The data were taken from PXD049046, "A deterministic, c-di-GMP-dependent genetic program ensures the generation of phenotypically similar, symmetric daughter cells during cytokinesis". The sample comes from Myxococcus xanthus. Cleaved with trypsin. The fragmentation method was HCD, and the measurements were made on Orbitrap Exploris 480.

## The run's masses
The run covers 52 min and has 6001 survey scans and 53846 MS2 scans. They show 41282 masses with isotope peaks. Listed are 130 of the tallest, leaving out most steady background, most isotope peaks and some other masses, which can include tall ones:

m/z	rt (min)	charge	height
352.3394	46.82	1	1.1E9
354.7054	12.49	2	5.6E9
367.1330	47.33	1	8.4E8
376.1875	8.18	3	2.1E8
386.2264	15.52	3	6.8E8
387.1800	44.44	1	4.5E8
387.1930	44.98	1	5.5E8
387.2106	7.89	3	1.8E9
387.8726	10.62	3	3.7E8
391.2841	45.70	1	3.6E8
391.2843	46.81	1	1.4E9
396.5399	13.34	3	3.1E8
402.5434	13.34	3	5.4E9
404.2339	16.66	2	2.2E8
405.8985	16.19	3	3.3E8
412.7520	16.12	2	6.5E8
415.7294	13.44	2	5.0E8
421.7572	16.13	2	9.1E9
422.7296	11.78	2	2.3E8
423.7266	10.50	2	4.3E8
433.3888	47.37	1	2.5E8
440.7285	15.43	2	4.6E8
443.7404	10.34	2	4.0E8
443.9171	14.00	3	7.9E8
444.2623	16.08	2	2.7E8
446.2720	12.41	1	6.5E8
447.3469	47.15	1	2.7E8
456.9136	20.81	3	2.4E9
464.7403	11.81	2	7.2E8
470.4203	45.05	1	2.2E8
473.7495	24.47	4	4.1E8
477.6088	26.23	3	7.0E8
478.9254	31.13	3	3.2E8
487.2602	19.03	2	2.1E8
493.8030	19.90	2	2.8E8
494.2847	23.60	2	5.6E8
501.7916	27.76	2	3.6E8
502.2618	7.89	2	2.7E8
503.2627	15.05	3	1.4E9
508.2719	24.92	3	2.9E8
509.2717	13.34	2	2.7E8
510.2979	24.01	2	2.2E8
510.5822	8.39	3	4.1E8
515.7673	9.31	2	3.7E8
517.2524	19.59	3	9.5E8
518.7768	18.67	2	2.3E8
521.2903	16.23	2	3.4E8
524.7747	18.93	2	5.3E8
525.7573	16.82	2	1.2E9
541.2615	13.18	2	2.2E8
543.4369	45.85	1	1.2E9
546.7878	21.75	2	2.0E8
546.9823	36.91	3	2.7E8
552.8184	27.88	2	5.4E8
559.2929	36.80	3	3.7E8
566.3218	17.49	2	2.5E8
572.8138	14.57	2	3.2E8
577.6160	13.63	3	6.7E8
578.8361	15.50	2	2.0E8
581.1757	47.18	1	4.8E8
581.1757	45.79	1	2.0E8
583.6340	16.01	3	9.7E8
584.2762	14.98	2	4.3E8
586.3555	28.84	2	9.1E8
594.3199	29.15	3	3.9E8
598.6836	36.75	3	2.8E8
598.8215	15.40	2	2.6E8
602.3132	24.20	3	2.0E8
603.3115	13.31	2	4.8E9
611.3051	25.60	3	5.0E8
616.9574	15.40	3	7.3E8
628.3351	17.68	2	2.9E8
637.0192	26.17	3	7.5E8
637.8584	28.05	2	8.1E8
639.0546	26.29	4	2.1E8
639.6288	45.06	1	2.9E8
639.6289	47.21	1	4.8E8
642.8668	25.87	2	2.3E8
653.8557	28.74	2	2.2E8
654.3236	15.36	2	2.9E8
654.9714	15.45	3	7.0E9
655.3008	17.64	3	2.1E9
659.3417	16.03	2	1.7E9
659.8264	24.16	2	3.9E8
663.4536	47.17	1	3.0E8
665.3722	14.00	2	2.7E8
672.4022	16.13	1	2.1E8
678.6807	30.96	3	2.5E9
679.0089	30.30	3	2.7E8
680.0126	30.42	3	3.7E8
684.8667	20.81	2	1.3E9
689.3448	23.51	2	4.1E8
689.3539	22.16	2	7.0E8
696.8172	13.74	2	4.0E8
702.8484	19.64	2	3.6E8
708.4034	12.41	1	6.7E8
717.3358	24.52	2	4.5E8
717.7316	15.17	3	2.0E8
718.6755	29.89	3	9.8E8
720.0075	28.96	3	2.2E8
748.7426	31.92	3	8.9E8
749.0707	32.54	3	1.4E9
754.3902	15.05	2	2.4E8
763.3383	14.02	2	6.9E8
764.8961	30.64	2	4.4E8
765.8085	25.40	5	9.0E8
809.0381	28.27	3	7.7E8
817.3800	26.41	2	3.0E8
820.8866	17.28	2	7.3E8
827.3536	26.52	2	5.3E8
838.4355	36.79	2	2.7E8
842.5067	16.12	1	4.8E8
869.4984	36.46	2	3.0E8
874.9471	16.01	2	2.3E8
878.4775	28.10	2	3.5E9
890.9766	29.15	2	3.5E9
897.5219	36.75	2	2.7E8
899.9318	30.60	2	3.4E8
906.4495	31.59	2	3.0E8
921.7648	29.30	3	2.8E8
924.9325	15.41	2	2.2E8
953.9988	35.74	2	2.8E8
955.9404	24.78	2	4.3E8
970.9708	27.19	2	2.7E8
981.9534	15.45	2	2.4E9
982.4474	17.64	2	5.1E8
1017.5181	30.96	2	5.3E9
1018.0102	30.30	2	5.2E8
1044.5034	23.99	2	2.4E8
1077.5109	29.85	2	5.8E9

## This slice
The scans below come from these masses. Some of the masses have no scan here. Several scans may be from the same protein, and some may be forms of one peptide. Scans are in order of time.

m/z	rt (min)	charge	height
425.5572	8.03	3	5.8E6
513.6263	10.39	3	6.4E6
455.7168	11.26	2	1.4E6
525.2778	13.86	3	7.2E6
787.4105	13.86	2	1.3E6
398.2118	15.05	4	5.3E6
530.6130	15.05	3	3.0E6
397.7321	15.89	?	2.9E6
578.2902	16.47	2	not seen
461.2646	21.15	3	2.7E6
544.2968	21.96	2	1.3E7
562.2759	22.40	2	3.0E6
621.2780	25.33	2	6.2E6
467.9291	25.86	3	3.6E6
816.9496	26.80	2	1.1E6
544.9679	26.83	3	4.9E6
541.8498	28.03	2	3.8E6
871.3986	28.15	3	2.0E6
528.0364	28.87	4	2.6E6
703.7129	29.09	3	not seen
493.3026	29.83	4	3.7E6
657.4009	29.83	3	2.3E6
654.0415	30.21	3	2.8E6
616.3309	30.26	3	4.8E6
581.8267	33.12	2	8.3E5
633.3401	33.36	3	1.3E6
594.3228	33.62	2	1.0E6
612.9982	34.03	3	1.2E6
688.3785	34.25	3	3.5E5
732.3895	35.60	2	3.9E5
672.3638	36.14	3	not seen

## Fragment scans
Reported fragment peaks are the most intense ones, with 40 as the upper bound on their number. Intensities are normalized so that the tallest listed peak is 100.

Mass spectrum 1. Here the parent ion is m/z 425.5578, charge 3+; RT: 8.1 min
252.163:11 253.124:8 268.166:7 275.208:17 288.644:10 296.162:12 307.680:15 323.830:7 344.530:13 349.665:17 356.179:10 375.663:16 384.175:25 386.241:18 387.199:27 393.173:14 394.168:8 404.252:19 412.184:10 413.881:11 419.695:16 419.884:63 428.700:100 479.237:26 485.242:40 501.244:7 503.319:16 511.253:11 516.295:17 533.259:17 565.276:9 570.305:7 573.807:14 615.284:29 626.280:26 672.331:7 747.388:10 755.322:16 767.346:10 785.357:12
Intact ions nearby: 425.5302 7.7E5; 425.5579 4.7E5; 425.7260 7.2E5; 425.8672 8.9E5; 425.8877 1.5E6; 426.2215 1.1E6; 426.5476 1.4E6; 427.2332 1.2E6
Peak identities: y2 +KK at 275.208; y3 +E at 404.252; y4 +V at 503.319; y4++ at 252.163; y6 +DE at 747.388; y9++ +GKV at 516.295; y9+++ at 344.530; y3-H2O at 386.241; y5-H2O++ at 307.680; b4-NH3 at 412.184; b5-NH3 at 511.253; b6-NH3 at 626.280; b7-NH3 at 755.322; prec-NH3+++ at 419.884
Proposed peptides:
#1 ENGKVDEVEKK	99%
Source protein: Fused isobutyryl-CoA mutase (icmF, Q1DA41)

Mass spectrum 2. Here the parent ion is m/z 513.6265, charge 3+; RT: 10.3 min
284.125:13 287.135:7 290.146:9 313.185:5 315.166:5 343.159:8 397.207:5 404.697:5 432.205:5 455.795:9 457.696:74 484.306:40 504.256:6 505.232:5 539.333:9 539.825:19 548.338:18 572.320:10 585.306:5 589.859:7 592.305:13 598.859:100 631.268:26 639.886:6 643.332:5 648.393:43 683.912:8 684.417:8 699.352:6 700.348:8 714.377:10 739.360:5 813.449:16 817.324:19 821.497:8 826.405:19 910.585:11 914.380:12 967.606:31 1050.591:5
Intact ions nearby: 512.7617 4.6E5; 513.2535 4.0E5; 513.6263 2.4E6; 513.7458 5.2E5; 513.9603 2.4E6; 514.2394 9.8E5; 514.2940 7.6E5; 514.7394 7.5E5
Peak identities: y8 at 910.585; y8++ at 455.795; y9 +G at 967.606; y9++ at 484.306; y10++ +Q at 548.338; y11++ +T at 598.859; y12++ +V at 648.393; y13++ +A at 683.912; b4 at 343.159; y10-H2O++ at 539.333; y10-NH3++ at 539.825; y11-H2O++ at 589.859; y12-NH3++ at 639.886; a4 at 315.166; internal TQG at 287.135; y13++ 13C at 684.417
Proposed peptides:
#1 DGAVTQGPATRPLKK	90%
Source protein: Iron-sulfur cluster-binding protein, Rieske family (MXAN_7381, Q1CVT5)

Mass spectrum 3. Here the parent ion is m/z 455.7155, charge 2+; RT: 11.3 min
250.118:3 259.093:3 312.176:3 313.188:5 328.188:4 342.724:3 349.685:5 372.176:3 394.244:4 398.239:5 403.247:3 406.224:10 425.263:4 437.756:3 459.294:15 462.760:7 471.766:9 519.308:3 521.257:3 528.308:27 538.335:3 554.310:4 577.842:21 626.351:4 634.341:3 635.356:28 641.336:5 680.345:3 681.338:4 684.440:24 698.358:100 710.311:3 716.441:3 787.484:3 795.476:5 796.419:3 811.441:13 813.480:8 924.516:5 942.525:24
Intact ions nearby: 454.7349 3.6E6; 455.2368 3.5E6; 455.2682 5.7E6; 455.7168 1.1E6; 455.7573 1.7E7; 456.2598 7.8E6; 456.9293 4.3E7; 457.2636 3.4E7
Peak identities: y5 at 710.311
Proposed peptides:
#1 SLEDYQR	60%
#2 other	40%
Source protein: Acetyl-coenzyme A synthetase (acsA, Q1D030), if the peptide is right
Apparently also in the isolation window: VIGSELHR (2+), giving y2 at 312.176; y3 at 425.263; y5 at 641.336; y6 at 698.358; y7 at 811.441

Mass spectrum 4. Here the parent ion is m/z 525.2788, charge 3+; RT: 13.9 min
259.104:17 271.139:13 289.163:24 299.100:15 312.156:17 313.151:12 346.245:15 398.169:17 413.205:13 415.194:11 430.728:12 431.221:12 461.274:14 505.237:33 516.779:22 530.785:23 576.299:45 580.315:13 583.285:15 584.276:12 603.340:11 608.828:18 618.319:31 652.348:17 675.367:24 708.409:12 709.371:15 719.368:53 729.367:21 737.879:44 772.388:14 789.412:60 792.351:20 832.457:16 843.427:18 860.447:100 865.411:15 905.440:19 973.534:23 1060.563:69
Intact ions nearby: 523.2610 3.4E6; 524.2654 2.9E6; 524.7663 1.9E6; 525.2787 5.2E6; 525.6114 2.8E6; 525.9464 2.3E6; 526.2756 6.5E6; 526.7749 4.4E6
Peak identities: y3 +AKK at 346.245; y4 +D at 461.274; y5 +D at 576.299; y6 +V at 675.367; y7 +N at 789.412; y8 +A at 860.447; y8++ at 430.728; y9 +I at 973.534; y10 +S at 1060.563; y10++ at 530.785; y11++ +V at 580.315; y12++ +G at 608.828; y13++ +S at 652.348; y14++ +N at 709.371; y15++ +G at 737.879; b3 +VGN at 271.139; b5 +SG at 415.194; y7-NH3 at 772.388; y8-NH3 at 843.427; y15-NH3++ at 729.367; b5-NH3 at 398.169; b7-H2O at 583.285; internal GNS at 259.104
Proposed peptides:
#1 VGNSGVSIANVDDAKK	99%
Source protein: Fused isobutyryl-CoA mutase (icmF, Q1DA41)

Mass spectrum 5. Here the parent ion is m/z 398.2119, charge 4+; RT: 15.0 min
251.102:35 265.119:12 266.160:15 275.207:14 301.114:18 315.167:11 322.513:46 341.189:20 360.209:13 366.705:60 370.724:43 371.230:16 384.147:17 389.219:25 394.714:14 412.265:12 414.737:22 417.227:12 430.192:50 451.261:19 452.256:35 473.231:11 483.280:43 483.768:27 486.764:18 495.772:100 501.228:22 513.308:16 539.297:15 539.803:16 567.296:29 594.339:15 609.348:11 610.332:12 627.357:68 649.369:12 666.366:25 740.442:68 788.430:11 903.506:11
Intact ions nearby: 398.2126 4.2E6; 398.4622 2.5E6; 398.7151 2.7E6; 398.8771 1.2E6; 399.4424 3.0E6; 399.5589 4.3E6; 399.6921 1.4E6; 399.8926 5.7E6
Peak identities: y2 +KK at 275.207; y3 +H at 412.265; y4 +T at 513.308; y5 +N at 627.357; y6 +I at 740.442; y6++ at 370.724; y7 +Y at 903.506; y7++ at 452.256; y8++ +S at 495.772; b3 +TVN at 315.167; b4 +D at 430.192; b5 +A at 501.228; y5-H2O at 609.348; y5-NH3 at 610.332; y8-H2O++ at 486.764; internal SY at 251.102; internal HK at 266.160; internal NDA at 301.114
Proposed peptides:
#1 TVNDAVSYINTHKK	99%
Source protein: Acyl carrier protein (acpP, Q1D342)

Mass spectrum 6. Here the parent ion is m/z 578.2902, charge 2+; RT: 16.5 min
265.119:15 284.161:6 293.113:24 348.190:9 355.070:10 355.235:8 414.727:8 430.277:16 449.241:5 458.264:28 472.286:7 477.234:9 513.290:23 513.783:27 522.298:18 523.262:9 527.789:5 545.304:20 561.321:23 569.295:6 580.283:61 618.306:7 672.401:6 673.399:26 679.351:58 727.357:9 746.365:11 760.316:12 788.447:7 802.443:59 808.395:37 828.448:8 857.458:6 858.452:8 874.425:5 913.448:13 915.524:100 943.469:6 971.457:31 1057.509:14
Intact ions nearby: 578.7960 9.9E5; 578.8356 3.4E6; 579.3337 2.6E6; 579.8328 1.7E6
Peak identities: y4 at 523.262; y5 +G at 580.283; y6 +V at 679.351; y7 +E at 808.395; y8 +Y at 971.457; b3 +ALY at 348.190; b4 +E at 477.234; a4 at 449.241
Proposed peptides:
#1 ALYEVGGQYR	90%
Source protein: Fused isobutyryl-CoA mutase (icmF, Q1DA41)
Apparently also in the isolation window: LQIEKDALAR (2+), giving b3 at 355.235; y4 at 430.277; y5 at 545.304; y6 at 673.399; y7 at 802.443; y8 at 915.524

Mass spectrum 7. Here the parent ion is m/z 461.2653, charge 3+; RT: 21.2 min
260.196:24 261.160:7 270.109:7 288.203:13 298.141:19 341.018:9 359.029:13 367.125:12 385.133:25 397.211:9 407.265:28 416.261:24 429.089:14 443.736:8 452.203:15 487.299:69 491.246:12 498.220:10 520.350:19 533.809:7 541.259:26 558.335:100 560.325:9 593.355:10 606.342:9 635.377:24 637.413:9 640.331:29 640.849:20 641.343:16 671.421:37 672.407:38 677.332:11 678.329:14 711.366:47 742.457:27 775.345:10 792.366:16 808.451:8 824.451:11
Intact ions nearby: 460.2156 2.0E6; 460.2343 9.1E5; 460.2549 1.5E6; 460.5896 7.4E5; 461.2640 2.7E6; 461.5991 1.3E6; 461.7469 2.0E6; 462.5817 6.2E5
Peak identities: y2 +IR at 288.203; y3 +Q at 416.261; y4 +A at 487.299; y5 +A at 558.335; y6 +L at 671.421; y7 +A at 742.457; b5 at 541.259; b6 +V at 640.331; b7 +A at 711.366; b8 +L at 824.451; internal PEA at 298.141; internal PEAV at 397.211
Proposed peptides:
#1 DKPEAVALAAQIR	99%
Source protein: NAD kinase (nadK, Q93Q38)

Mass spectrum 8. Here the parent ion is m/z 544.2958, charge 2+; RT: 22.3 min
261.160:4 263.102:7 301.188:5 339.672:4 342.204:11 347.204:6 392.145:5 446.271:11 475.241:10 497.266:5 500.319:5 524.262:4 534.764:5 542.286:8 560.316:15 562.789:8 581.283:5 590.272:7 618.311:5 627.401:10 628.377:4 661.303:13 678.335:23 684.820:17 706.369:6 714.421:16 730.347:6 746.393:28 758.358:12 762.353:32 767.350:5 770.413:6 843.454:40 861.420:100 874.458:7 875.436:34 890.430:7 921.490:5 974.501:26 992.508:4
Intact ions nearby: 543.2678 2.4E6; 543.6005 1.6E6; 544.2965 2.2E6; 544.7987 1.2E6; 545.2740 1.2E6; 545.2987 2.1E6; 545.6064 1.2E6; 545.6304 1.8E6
Peak identities: y3 +TAR at 347.204; y4 +V at 446.271; y5 +N at 560.316; y6 +W at 746.393; y7 +D at 861.420; y8 +I at 974.501; b3 +IID at 342.204
Proposed peptides:
#1 IIDWNVTAR	99%
Source protein: VWFA domain-containing protein (BHS09_28340, A0AAE6G4L8)

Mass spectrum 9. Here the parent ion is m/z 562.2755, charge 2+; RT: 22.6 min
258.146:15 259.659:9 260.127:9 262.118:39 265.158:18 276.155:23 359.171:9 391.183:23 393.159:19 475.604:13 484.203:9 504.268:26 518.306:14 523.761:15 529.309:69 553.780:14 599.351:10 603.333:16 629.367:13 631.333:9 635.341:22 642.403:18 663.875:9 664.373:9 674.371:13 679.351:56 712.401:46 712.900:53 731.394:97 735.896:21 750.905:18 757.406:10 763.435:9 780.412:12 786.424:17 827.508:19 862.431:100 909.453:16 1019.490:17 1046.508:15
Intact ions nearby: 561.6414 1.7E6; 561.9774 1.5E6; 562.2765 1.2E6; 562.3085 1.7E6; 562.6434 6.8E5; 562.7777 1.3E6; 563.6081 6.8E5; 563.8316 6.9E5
Peak identities: y2 +EK at 276.155; y3 +D at 391.183; y4 +I at 504.268; y5 +V at 603.333; y6 +A at 674.371; y7 +G at 731.394; y8 +M at 862.431; b2 +NF at 262.118; b3 +M at 393.159; y2-H2O at 258.146
Proposed peptides:
#1 NFMGAVIDEK	99%
Source protein: L-glutamate gamma-semialdehyde dehydrogenase (pruA, Q1CZZ5)

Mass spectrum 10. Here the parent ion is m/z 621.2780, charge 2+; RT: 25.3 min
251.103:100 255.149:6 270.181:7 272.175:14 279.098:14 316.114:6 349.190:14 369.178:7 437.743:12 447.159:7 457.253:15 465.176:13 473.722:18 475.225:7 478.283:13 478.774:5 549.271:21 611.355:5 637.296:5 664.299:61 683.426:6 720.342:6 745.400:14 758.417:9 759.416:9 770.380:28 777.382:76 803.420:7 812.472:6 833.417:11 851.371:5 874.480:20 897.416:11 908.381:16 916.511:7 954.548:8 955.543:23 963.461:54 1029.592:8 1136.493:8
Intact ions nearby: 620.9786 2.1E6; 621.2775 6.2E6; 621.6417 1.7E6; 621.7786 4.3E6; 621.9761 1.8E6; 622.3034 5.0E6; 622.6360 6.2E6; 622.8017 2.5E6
Peak identities: y3 +MAK at 349.190; y5 +AE at 549.271; y6 +D at 664.299; y7 +L at 777.382; y8 +W at 963.461; b2 +DY at 279.098; b3 +W at 465.176; y8-NH3++ at 473.722; a2 at 251.103; internal DAE at 316.114
Proposed peptides:
#1 DYWLDAEMAK	99%
Source protein: Acetyl-coenzyme A synthetase (acsA, Q1D030)

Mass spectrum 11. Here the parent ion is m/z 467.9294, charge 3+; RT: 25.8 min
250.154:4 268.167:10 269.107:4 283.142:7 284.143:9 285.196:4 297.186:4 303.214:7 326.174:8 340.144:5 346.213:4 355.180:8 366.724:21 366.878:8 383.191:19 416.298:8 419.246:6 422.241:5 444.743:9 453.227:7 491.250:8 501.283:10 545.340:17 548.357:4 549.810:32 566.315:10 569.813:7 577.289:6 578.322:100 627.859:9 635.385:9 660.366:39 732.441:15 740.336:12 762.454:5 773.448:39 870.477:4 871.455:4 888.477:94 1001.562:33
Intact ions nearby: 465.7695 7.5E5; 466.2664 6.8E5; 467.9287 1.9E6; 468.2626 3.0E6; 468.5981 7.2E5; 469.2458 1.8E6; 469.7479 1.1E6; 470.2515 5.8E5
Peak identities: no assignments
Proposed peptides: unassigned

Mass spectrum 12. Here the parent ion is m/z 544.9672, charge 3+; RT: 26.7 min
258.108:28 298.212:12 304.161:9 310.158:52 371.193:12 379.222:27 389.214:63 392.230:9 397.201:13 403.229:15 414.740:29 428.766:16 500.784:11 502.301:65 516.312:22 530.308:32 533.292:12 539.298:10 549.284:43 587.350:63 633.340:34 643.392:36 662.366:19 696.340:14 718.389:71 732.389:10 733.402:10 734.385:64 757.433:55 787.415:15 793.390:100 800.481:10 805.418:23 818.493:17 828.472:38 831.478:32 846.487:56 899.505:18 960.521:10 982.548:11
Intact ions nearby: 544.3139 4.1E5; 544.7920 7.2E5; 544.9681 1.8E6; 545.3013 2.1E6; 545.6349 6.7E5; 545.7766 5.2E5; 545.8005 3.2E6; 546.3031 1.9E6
Peak identities: y4 at 389.214; y5 +L at 502.301; y6 +M at 633.340; y7 +T at 734.385; y8 +A at 805.418; b4 at 530.308; b5 +L at 643.392; b6 +N at 757.433; b6++ at 379.222; b7 +A at 828.472; b7++ at 414.740; b8 +A at 899.505; b9++ +T at 500.784; y8-H2O at 787.415; b9-H2O at 982.548; a7 at 800.481; prec-NH3+++ at 539.298
Proposed peptides:
#1 YRPILNAATMLGQGK	99%
Source protein: L-glutamate gamma-semialdehyde dehydrogenase (pruA, Q1CZZ5)
Apparently also in the isolation window: GAELMALVER (2+), giving b3 at 258.108; y2 at 304.161; b4 at 371.193; y3 at 403.229; y4 at 516.312; y5 at 587.350; y6 at 718.389; y7 at 831.478; y8 at 960.521

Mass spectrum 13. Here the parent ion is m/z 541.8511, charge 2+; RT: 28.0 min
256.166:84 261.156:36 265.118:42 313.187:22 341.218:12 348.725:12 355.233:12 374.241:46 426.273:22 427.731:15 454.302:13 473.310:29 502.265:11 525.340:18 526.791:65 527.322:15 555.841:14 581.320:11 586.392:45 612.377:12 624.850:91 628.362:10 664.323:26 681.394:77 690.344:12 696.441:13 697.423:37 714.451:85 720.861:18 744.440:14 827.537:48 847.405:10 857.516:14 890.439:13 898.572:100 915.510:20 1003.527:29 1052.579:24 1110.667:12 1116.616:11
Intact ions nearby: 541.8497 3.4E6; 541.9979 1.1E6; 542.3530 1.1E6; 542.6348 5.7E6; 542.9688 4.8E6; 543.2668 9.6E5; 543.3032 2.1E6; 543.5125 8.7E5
Peak identities: y2 +NK at 261.156; y3 +I at 374.241; y4 +V at 473.310; y5 +L at 586.392; y6 +Q at 714.451; y7 +I at 827.537; y8 +A at 898.572; b3 +ALA at 256.166; y6-NH3 at 697.423; internal AIQ at 313.187; internal QLV at 341.218; internal IQL at 355.233; internal LAIQ at 426.273; internal IQLV at 454.302
Proposed peptides:
#1 ALAIQLVINK	99%
Source protein: Fused isobutyryl-CoA mutase (icmF, Q1DA41)

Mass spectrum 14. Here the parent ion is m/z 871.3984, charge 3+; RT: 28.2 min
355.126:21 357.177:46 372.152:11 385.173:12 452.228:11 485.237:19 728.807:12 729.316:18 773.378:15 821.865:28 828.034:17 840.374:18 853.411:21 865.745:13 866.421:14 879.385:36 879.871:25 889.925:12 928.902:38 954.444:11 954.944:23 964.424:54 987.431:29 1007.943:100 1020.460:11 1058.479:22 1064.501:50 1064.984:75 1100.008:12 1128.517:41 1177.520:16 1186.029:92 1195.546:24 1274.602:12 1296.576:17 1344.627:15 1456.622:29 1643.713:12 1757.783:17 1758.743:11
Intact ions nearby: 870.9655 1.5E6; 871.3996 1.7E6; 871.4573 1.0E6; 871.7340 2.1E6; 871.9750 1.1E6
Peak identities: y3 +NYR at 452.228; y6 +C(+57.02)EV at 840.374; y7 +F at 987.431; y8 +A at 1058.479; y9 +H at 1195.546; y10 +T at 1296.576; y11 +C(+57.02) at 1456.622; y11++ at 728.807; y13++ +SV at 821.865; y14++ +D at 879.385; y15++ +V at 928.902; y16++ +A at 964.424; y17++ +S at 1007.943; y18++ +L at 1064.501; y19++ +A at 1100.008; y20++ +G at 1128.517; y21++ +D at 1186.029; b3 +LQD at 357.177; b5 +GA at 485.237; y9-H2O at 1177.520; internal QDGA at 372.152
Proposed peptides:
#1 LQDGALSAVDSVC(+57.02)THAFC(+57.02)EVNYR	99%
Source protein: Iron-sulfur cluster-binding protein, Rieske family (MXAN_7381, Q1CVT5)

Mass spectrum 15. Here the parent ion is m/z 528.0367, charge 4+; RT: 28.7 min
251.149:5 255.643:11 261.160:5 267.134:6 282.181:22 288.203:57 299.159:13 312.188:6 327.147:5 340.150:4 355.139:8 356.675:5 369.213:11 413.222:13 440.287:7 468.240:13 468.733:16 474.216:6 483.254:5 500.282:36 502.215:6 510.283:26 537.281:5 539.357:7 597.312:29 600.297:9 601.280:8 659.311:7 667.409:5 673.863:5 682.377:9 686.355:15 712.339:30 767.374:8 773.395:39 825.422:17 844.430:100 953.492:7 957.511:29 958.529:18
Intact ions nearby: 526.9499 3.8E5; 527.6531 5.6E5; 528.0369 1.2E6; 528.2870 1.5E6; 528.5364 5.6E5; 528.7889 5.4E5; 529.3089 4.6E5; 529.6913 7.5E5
Peak identities: y3 +THR at 413.222; y4 +P at 510.283; y4++ at 255.643; y5 +S at 597.312; y5++ at 299.159; y6 +D at 712.339; y6++ at 356.675; y7 +L at 825.422; y8 +Q at 953.492; y12++ at 682.377; y8-H2O++ at 468.240; y8-NH3++ at 468.733; y12-NH3++ at 673.863; b3-NH3 at 355.139; b4-NH3 at 502.215; b5-H2O at 600.297; b5-NH3 at 601.280; internal KPTL at 440.287
Proposed peptides:
#1 QGWFVKPTLVQLDSPTHR	90%
Source protein: L-glutamate gamma-semialdehyde dehydrogenase (pruA, Q1CZZ5)

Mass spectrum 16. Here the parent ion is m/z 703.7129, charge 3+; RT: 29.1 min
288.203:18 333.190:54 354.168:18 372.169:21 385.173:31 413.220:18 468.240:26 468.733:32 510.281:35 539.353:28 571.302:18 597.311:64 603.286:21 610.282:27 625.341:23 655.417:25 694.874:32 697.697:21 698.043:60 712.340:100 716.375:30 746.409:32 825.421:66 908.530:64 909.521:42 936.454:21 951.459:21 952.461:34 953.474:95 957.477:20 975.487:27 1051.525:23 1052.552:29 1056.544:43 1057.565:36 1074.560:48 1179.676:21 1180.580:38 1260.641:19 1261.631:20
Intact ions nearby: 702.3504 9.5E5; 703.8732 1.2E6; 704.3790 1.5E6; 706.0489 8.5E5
Same neutral mass as scan 15, in a different charge state and at about the same time. Shared peaks include that scan's y3, y4, y5, y6, y7 and y8.
Peak identities: y3 +THR at 413.220; y4 +P at 510.281; y5 +S at 597.311; y6 +D at 712.340; y7 +L at 825.421; y8 +Q at 953.474; y9 +V at 1052.552; b3 +QGW at 372.169; b6 +FVK at 746.409; y8-NH3 at 936.454; y8-H2O++ at 468.240; y8-NH3++ at 468.733; y11-NH3++ at 625.341; prec-NH3+++ at 698.043
Proposed peptides:
#1 QGWFVKPTLVQLDSPTHR	99%
Source protein: L-glutamate gamma-semialdehyde dehydrogenase (pruA, Q1CZZ5)

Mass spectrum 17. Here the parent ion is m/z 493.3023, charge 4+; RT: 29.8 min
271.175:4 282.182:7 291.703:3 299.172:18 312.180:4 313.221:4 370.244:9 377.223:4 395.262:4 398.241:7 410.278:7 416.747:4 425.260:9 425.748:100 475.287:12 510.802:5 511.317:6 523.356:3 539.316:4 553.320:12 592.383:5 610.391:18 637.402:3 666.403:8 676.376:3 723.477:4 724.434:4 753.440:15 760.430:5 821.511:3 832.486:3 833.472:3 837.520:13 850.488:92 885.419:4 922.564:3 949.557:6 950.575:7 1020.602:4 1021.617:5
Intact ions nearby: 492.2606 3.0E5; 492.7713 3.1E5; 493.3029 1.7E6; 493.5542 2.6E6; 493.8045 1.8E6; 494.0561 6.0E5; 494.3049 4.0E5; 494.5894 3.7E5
Peak identities: y2 +HR at 312.180; y3 +I at 425.260; y4 +Q at 553.320; y5 +L at 666.403; y6 +S at 753.440; y6++ at 377.223; y7 +P at 850.488; y7++ at 425.748; y8 +V at 949.557; y8++ at 475.287; y9 +A at 1020.602; y9++ at 510.802; b6 at 610.391; b7 +L at 723.477; b9 +GG at 837.520; b11++ +LA at 511.317; y7-H2O at 832.486; y7-NH3 at 833.472; y7-H2O++ at 416.747; b6-H2O at 592.383; b17-NH3++ at 821.511; internal PLA at 282.182; internal ALGG at 299.172; internal KPLA at 410.278; internal PSLQI at 539.316; internal PSLQIH at 676.376
Proposed peptides:
#1 VTKPLALGGLAVPSLQIHR	99%
Source protein: dihydroneopterin aldolase (HNV28_05780, A0A7Y4IES8)

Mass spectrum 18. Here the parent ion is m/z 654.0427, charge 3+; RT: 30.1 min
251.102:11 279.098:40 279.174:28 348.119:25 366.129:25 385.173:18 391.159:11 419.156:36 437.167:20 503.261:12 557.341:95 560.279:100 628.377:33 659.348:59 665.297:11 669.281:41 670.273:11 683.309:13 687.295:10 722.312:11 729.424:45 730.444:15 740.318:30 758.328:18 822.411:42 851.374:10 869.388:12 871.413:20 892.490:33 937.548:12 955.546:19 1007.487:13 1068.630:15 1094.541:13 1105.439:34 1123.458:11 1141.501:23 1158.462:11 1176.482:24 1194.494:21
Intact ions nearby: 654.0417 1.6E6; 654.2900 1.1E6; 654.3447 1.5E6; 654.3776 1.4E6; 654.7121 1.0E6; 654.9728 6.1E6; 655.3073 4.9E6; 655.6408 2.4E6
Peak identities: y5 at 557.341; y5++ at 279.174; y6 +A at 628.377; y7 +T at 729.424; y8 +Y at 892.490; b9 at 955.546; b10 +L at 1068.630
Proposed peptides:
#1 VVDDLKATILYTAPTALR	90%
Source protein: Acetyl-coenzyme A synthetase (acsA, Q1D030)
Apparently also in the isolation window: NAHSATTWSGQYVGGAEAR (3+), giving y6 at 560.279; y7 at 659.348; b7 at 683.309; y8 at 822.411; b8 at 869.388; y10 at 1007.487; b11 at 1141.501

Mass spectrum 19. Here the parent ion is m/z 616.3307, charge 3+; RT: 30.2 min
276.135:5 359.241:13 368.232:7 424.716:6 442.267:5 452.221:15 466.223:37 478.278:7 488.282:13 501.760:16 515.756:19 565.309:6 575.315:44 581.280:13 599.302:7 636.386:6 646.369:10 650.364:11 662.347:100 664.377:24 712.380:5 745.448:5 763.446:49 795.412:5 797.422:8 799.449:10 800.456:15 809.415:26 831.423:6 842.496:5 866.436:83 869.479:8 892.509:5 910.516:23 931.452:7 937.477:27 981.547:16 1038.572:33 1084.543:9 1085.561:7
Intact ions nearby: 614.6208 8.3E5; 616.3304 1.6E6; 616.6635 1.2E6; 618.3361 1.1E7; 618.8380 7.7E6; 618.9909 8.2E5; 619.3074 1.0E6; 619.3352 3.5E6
Peak identities: y3 +ALR at 359.241; y4 +E at 488.282; y5 +S at 575.315; y6 +S at 662.347; y7 +F at 809.415; y8 +G at 866.436; y9 +A at 937.477; y10 +F at 1084.543; b5 at 478.278; b6 +S at 565.309; b7 +V at 664.377; b8 +V at 763.446; b9 +F at 910.516; b10 +A at 981.547; b11 +G at 1038.572; y8-H2O++ at 424.716; b7-H2O at 646.369; b9-H2O at 892.509; a7 at 636.386; internal FAG at 276.135
Proposed peptides:
#1 IGAVHSVVFAGFSSEALR	99%
Source protein: Acetyl-coenzyme A synthetase (acsA, Q1D030)

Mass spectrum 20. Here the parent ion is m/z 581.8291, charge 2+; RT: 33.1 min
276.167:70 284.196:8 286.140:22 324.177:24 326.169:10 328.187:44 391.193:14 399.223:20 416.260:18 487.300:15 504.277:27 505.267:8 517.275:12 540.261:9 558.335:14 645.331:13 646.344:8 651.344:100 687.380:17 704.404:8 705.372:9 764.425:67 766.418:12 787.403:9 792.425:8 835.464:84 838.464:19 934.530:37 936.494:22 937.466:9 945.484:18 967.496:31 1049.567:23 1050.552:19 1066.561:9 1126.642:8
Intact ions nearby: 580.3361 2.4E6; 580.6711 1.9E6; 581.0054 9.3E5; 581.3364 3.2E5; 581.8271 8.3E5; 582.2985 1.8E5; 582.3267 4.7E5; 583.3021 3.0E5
Peak identities: y2 +TR at 276.167; y3 +D at 391.193; y4 +L at 504.277; y5 +F at 651.344; y6 +L at 764.425; y7 +A at 835.464; y8 +V at 934.530; y9 +D at 1049.567; b3 +LDV at 328.187; b4 +A at 399.223; internal VAL at 284.196; internal DVA at 286.140
Proposed peptides:
#1 LDVALFLDTR	99%
Source protein: dihydroneopterin aldolase (HNV28_05780, A0A7Y4IES8)
Apparently also in the isolation window: VGMKPLFDGLEAAGIAR (3+), giving y4 at 416.260; y5 at 487.300; y6 at 558.335; y7 at 687.380; b9 at 945.484

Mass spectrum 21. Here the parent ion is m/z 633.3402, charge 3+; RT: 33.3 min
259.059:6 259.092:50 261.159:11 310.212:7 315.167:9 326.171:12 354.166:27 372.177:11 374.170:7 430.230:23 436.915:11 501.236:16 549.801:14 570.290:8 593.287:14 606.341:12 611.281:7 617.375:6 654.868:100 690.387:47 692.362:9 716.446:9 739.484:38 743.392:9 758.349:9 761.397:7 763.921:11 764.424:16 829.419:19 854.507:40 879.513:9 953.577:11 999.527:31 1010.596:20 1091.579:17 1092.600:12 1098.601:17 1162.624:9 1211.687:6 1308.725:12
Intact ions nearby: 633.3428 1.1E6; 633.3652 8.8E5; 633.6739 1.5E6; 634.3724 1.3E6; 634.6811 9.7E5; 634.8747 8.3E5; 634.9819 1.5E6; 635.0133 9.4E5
Peak identities: y4 at 430.230; y5 +Y at 593.287; y6 +V at 692.362; y7 +H at 829.419; y9 +GL at 999.527; y10 +V at 1098.601; y10++ at 549.801; y11 +L at 1211.687; y11++ at 606.341; y12 +P at 1308.725; y12++ at 654.868; y13++ +A at 690.387; y14++ +F at 763.921; b2 +EE at 259.092; b3 +I at 372.177; y3-H2O at 315.167; b3-H2O at 354.166; b4-H2O at 501.236; internal IF at 261.159; internal PLV at 310.212; internal PLVGLH at 617.375; y14++ 13C at 764.424
Proposed peptides:
#1 EEIFAPLVGLHVYPDAK	99%
Source protein: L-glutamate gamma-semialdehyde dehydrogenase (pruA, Q1CZZ5)

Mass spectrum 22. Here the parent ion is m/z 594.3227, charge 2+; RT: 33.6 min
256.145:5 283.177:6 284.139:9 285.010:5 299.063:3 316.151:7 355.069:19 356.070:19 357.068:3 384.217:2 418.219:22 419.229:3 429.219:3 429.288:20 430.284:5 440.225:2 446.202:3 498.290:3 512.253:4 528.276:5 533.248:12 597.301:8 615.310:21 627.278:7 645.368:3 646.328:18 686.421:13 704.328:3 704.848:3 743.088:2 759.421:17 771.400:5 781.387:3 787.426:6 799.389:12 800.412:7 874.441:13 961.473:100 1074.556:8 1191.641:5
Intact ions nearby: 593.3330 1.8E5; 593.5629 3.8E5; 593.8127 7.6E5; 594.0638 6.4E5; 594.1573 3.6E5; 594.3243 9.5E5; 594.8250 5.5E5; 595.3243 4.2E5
Peak identities: y3 +WGR at 418.219; y4 +D at 533.248; y5 +L at 646.328; y6 +L at 759.421; y7 +D at 874.441; y8 +S at 961.473; y9 +I at 1074.556; internal ISD at 316.151
Proposed peptides:
#1 LISDLLDWGR	99%
Source protein: histidine kinase (BHS09_34890, A0AAE6G6R1)
Apparently also in the isolation window: RLEESPSPWVEDFLGTVPGKK (4+), giving b4 at 528.276; b5 at 615.310; y7 at 686.421; b7 at 799.389

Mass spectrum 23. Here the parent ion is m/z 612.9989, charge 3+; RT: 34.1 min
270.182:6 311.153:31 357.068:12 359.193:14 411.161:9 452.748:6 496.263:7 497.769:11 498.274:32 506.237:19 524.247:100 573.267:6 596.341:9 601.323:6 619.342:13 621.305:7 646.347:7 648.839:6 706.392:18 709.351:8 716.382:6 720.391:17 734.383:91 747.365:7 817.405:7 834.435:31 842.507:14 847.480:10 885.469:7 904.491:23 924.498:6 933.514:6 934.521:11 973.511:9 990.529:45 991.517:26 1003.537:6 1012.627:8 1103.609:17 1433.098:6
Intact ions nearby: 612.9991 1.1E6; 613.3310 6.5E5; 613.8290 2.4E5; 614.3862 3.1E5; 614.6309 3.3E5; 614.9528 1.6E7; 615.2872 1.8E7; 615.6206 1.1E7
Peak identities: y3 +DPK at 359.193; y5 +FL at 619.342; y6 +T at 720.391; y7 +N at 834.435; y8 +V at 933.514; y9 +G at 990.529; y10 +I at 1103.609; b4 at 411.161; b5 +L at 524.247; b6 +P at 621.305; b6++ at 311.153; b7 +I at 734.383; b8 +I at 847.480; b9 +G at 904.491; b9++ at 452.748; y7-NH3 at 817.405; y9-NH3 at 973.511; b5-H2O at 506.237; b7-H2O at 716.382; a7 at 706.392; internal IGV at 270.182
Proposed peptides:
#1 HDGTLPIIGVNTFLDPK	99%
Source protein: Fused isobutyryl-CoA mutase (icmF, Q1DA41)

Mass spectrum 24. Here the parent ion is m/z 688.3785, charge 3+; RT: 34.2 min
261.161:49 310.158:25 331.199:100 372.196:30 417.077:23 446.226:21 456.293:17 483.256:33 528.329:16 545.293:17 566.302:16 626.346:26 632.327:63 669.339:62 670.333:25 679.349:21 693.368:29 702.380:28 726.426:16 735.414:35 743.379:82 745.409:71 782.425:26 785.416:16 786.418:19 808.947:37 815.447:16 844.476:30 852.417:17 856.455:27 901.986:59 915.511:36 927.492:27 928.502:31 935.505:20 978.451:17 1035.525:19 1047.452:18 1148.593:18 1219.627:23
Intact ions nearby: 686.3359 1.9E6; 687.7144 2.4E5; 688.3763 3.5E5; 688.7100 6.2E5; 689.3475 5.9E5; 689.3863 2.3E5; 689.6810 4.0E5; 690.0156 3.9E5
Peak identities: y3 +PSK at 331.199; y4 +D at 446.226; y5 +V at 545.293; y6 +S at 632.327; y7 +L at 745.409; y8 +V at 844.476; y9 +A at 915.511; y14++ at 735.414; y15++ +F at 808.947; y17++ +AD at 901.986; b2 +FL at 261.161; b9 at 1035.525; b10 +L at 1148.593; b11 +A at 1219.627
Proposed peptides:
#1 FLADFPDKTLAVLSVDPSK	90%
Source protein: Fused isobutyryl-CoA mutase (icmF, Q1DA41)

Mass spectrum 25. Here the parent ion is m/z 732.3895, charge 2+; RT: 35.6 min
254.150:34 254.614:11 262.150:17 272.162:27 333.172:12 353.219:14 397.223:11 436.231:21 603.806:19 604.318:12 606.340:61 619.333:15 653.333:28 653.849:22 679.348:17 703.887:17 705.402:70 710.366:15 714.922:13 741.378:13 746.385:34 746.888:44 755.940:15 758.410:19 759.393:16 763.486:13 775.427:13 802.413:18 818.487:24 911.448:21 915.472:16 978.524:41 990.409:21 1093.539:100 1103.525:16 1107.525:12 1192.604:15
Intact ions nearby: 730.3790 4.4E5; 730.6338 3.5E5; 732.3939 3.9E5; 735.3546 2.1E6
Peak identities: y3 +FNR at 436.231; y5 +GI at 606.340; y6 +V at 705.402; y7 +I at 818.487; y8 +C(+57.02) at 978.524; y9 +D at 1093.539; y10 +V at 1192.604; y12++ +LT at 703.887; b3 +GLT at 272.162; b9 at 915.472; b3-H2O at 254.150; b4-H2O at 353.219
Proposed peptides:
#1 GLTVDC(+57.02)IVGIFNR	99%
Source protein: dihydroneopterin aldolase (HNV28_05780, A0A7Y4IES8)

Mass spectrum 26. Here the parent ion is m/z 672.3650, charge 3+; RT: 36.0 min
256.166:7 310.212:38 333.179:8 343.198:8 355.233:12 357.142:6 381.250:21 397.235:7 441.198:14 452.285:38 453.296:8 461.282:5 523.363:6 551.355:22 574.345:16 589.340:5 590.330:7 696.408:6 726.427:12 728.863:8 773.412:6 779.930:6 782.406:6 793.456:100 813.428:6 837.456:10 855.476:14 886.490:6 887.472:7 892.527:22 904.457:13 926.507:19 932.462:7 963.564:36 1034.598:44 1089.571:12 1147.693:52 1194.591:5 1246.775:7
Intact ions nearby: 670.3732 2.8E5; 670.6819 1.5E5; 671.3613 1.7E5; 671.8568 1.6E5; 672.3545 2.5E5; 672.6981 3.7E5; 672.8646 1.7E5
Peak identities: y6 at 726.427; y7 +E at 855.476; y15++ at 886.490; b3 +DKV at 343.198; b7 at 813.428; b8 +L at 926.507; b9 +Y at 1089.571; y7-H2O at 837.456
Proposed peptides:
#1 DKVIELDLYAETLSHLR	90%
Source protein: Fused isobutyryl-CoA mutase (icmF, Q1DA41)

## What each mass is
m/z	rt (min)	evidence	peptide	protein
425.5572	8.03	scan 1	ENGKVDEVEKK	icmF
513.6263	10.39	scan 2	DGAVTQGPATRPLKK	Iron-sulfur cluster-binding protein, Rieske family (Q1CVT5)
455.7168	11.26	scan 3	SLEDYQR (uncertain)	acsA, if the peptide is right
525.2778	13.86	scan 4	VGNSGVSIANVDDAKK	icmF
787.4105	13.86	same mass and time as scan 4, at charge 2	VGNSGVSIANVDDAKK	icmF
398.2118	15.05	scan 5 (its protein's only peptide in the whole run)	TVNDAVSYINTHKK	acpP (rests on one peptide)
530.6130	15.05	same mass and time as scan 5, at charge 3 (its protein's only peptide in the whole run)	TVNDAVSYINTHKK	acpP (rests on one peptide)
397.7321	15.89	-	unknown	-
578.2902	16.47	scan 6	ALYEVGGQYR	icmF
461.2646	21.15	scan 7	DKPEAVALAAQIR	nadK
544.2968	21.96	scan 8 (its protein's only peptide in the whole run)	IIDWNVTAR	VWFA domain-containing protein (A0AAE6G4L8) (rests on one peptide)
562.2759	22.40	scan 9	NFMGAVIDEK	pruA
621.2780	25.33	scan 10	DYWLDAEMAK	acsA
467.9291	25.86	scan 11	unknown	-
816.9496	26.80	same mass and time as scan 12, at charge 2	YRPILNAATMLGQGK	pruA
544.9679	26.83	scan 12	YRPILNAATMLGQGK	pruA
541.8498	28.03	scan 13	ALAIQLVINK	icmF
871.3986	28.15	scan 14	LQDGALSAVDSVC(+57.02)THAFC(+57.02)EVNYR	Iron-sulfur cluster-binding protein, Rieske family (Q1CVT5)
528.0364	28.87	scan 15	QGWFVKPTLVQLDSPTHR	pruA
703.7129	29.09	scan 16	QGWFVKPTLVQLDSPTHR	pruA
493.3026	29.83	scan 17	VTKPLALGGLAVPSLQIHR	dihydroneopterin aldolase (A0A7Y4IES8)
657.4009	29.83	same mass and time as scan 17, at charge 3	VTKPLALGGLAVPSLQIHR	dihydroneopterin aldolase (A0A7Y4IES8)
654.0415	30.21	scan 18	VVDDLKATILYTAPTALR	acsA
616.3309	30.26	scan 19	IGAVHSVVFAGFSSEALR	acsA
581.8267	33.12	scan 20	LDVALFLDTR	dihydroneopterin aldolase (A0A7Y4IES8)
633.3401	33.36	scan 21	EEIFAPLVGLHVYPDAK	pruA
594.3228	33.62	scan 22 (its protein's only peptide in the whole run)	LISDLLDWGR	histidine kinase (A0AAE6G6R1) (rests on one peptide)
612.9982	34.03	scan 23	HDGTLPIIGVNTFLDPK	icmF
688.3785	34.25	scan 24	FLADFPDKTLAVLSVDPSK	icmF
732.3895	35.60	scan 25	GLTVDC(+57.02)IVGIFNR	dihydroneopterin aldolase (A0A7Y4IES8)
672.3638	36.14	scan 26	DKVIELDLYAETLSHLR	icmF

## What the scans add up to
- Scans 1, 4, 6, 13, 23, 24 and 26: 7 peptides of Fused isobutyryl-CoA mutase (icmF, Q1DA41). These scans cover residues 227-245, 552-568, 665-680, 724-734, 980-989, 1055-1071 and 1143-1152 of its 1155 residues.
- Scans 2 and 14: 2 peptides of Iron-sulfur cluster-binding protein, Rieske family (MXAN_7381, Q1CVT5). These scans cover residues 202-224 and 242-256 of its 272 residues.
- Scans 9, 12, 15, 16 and 21: 4 peptides of L-glutamate gamma-semialdehyde dehydrogenase (pruA, Q1CZZ5). These scans cover residues 118-132, 366-375, 405-422 and 426-442 of its 551 residues.
- Scans 10, 18 and 19: 3 peptides of Acetyl-coenzyme A synthetase (acsA, Q1D030). These scans cover residues 156-173, 233-242 and 344-361 of its 654 residues. Scan 3 may belong here too.
- Scans 17, 20 and 25: 3 peptides of dihydroneopterin aldolase (HNV28_05780, A0A7Y4IES8). These scans cover residues 27-39, 49-58 and 122-140 of its 279 residues.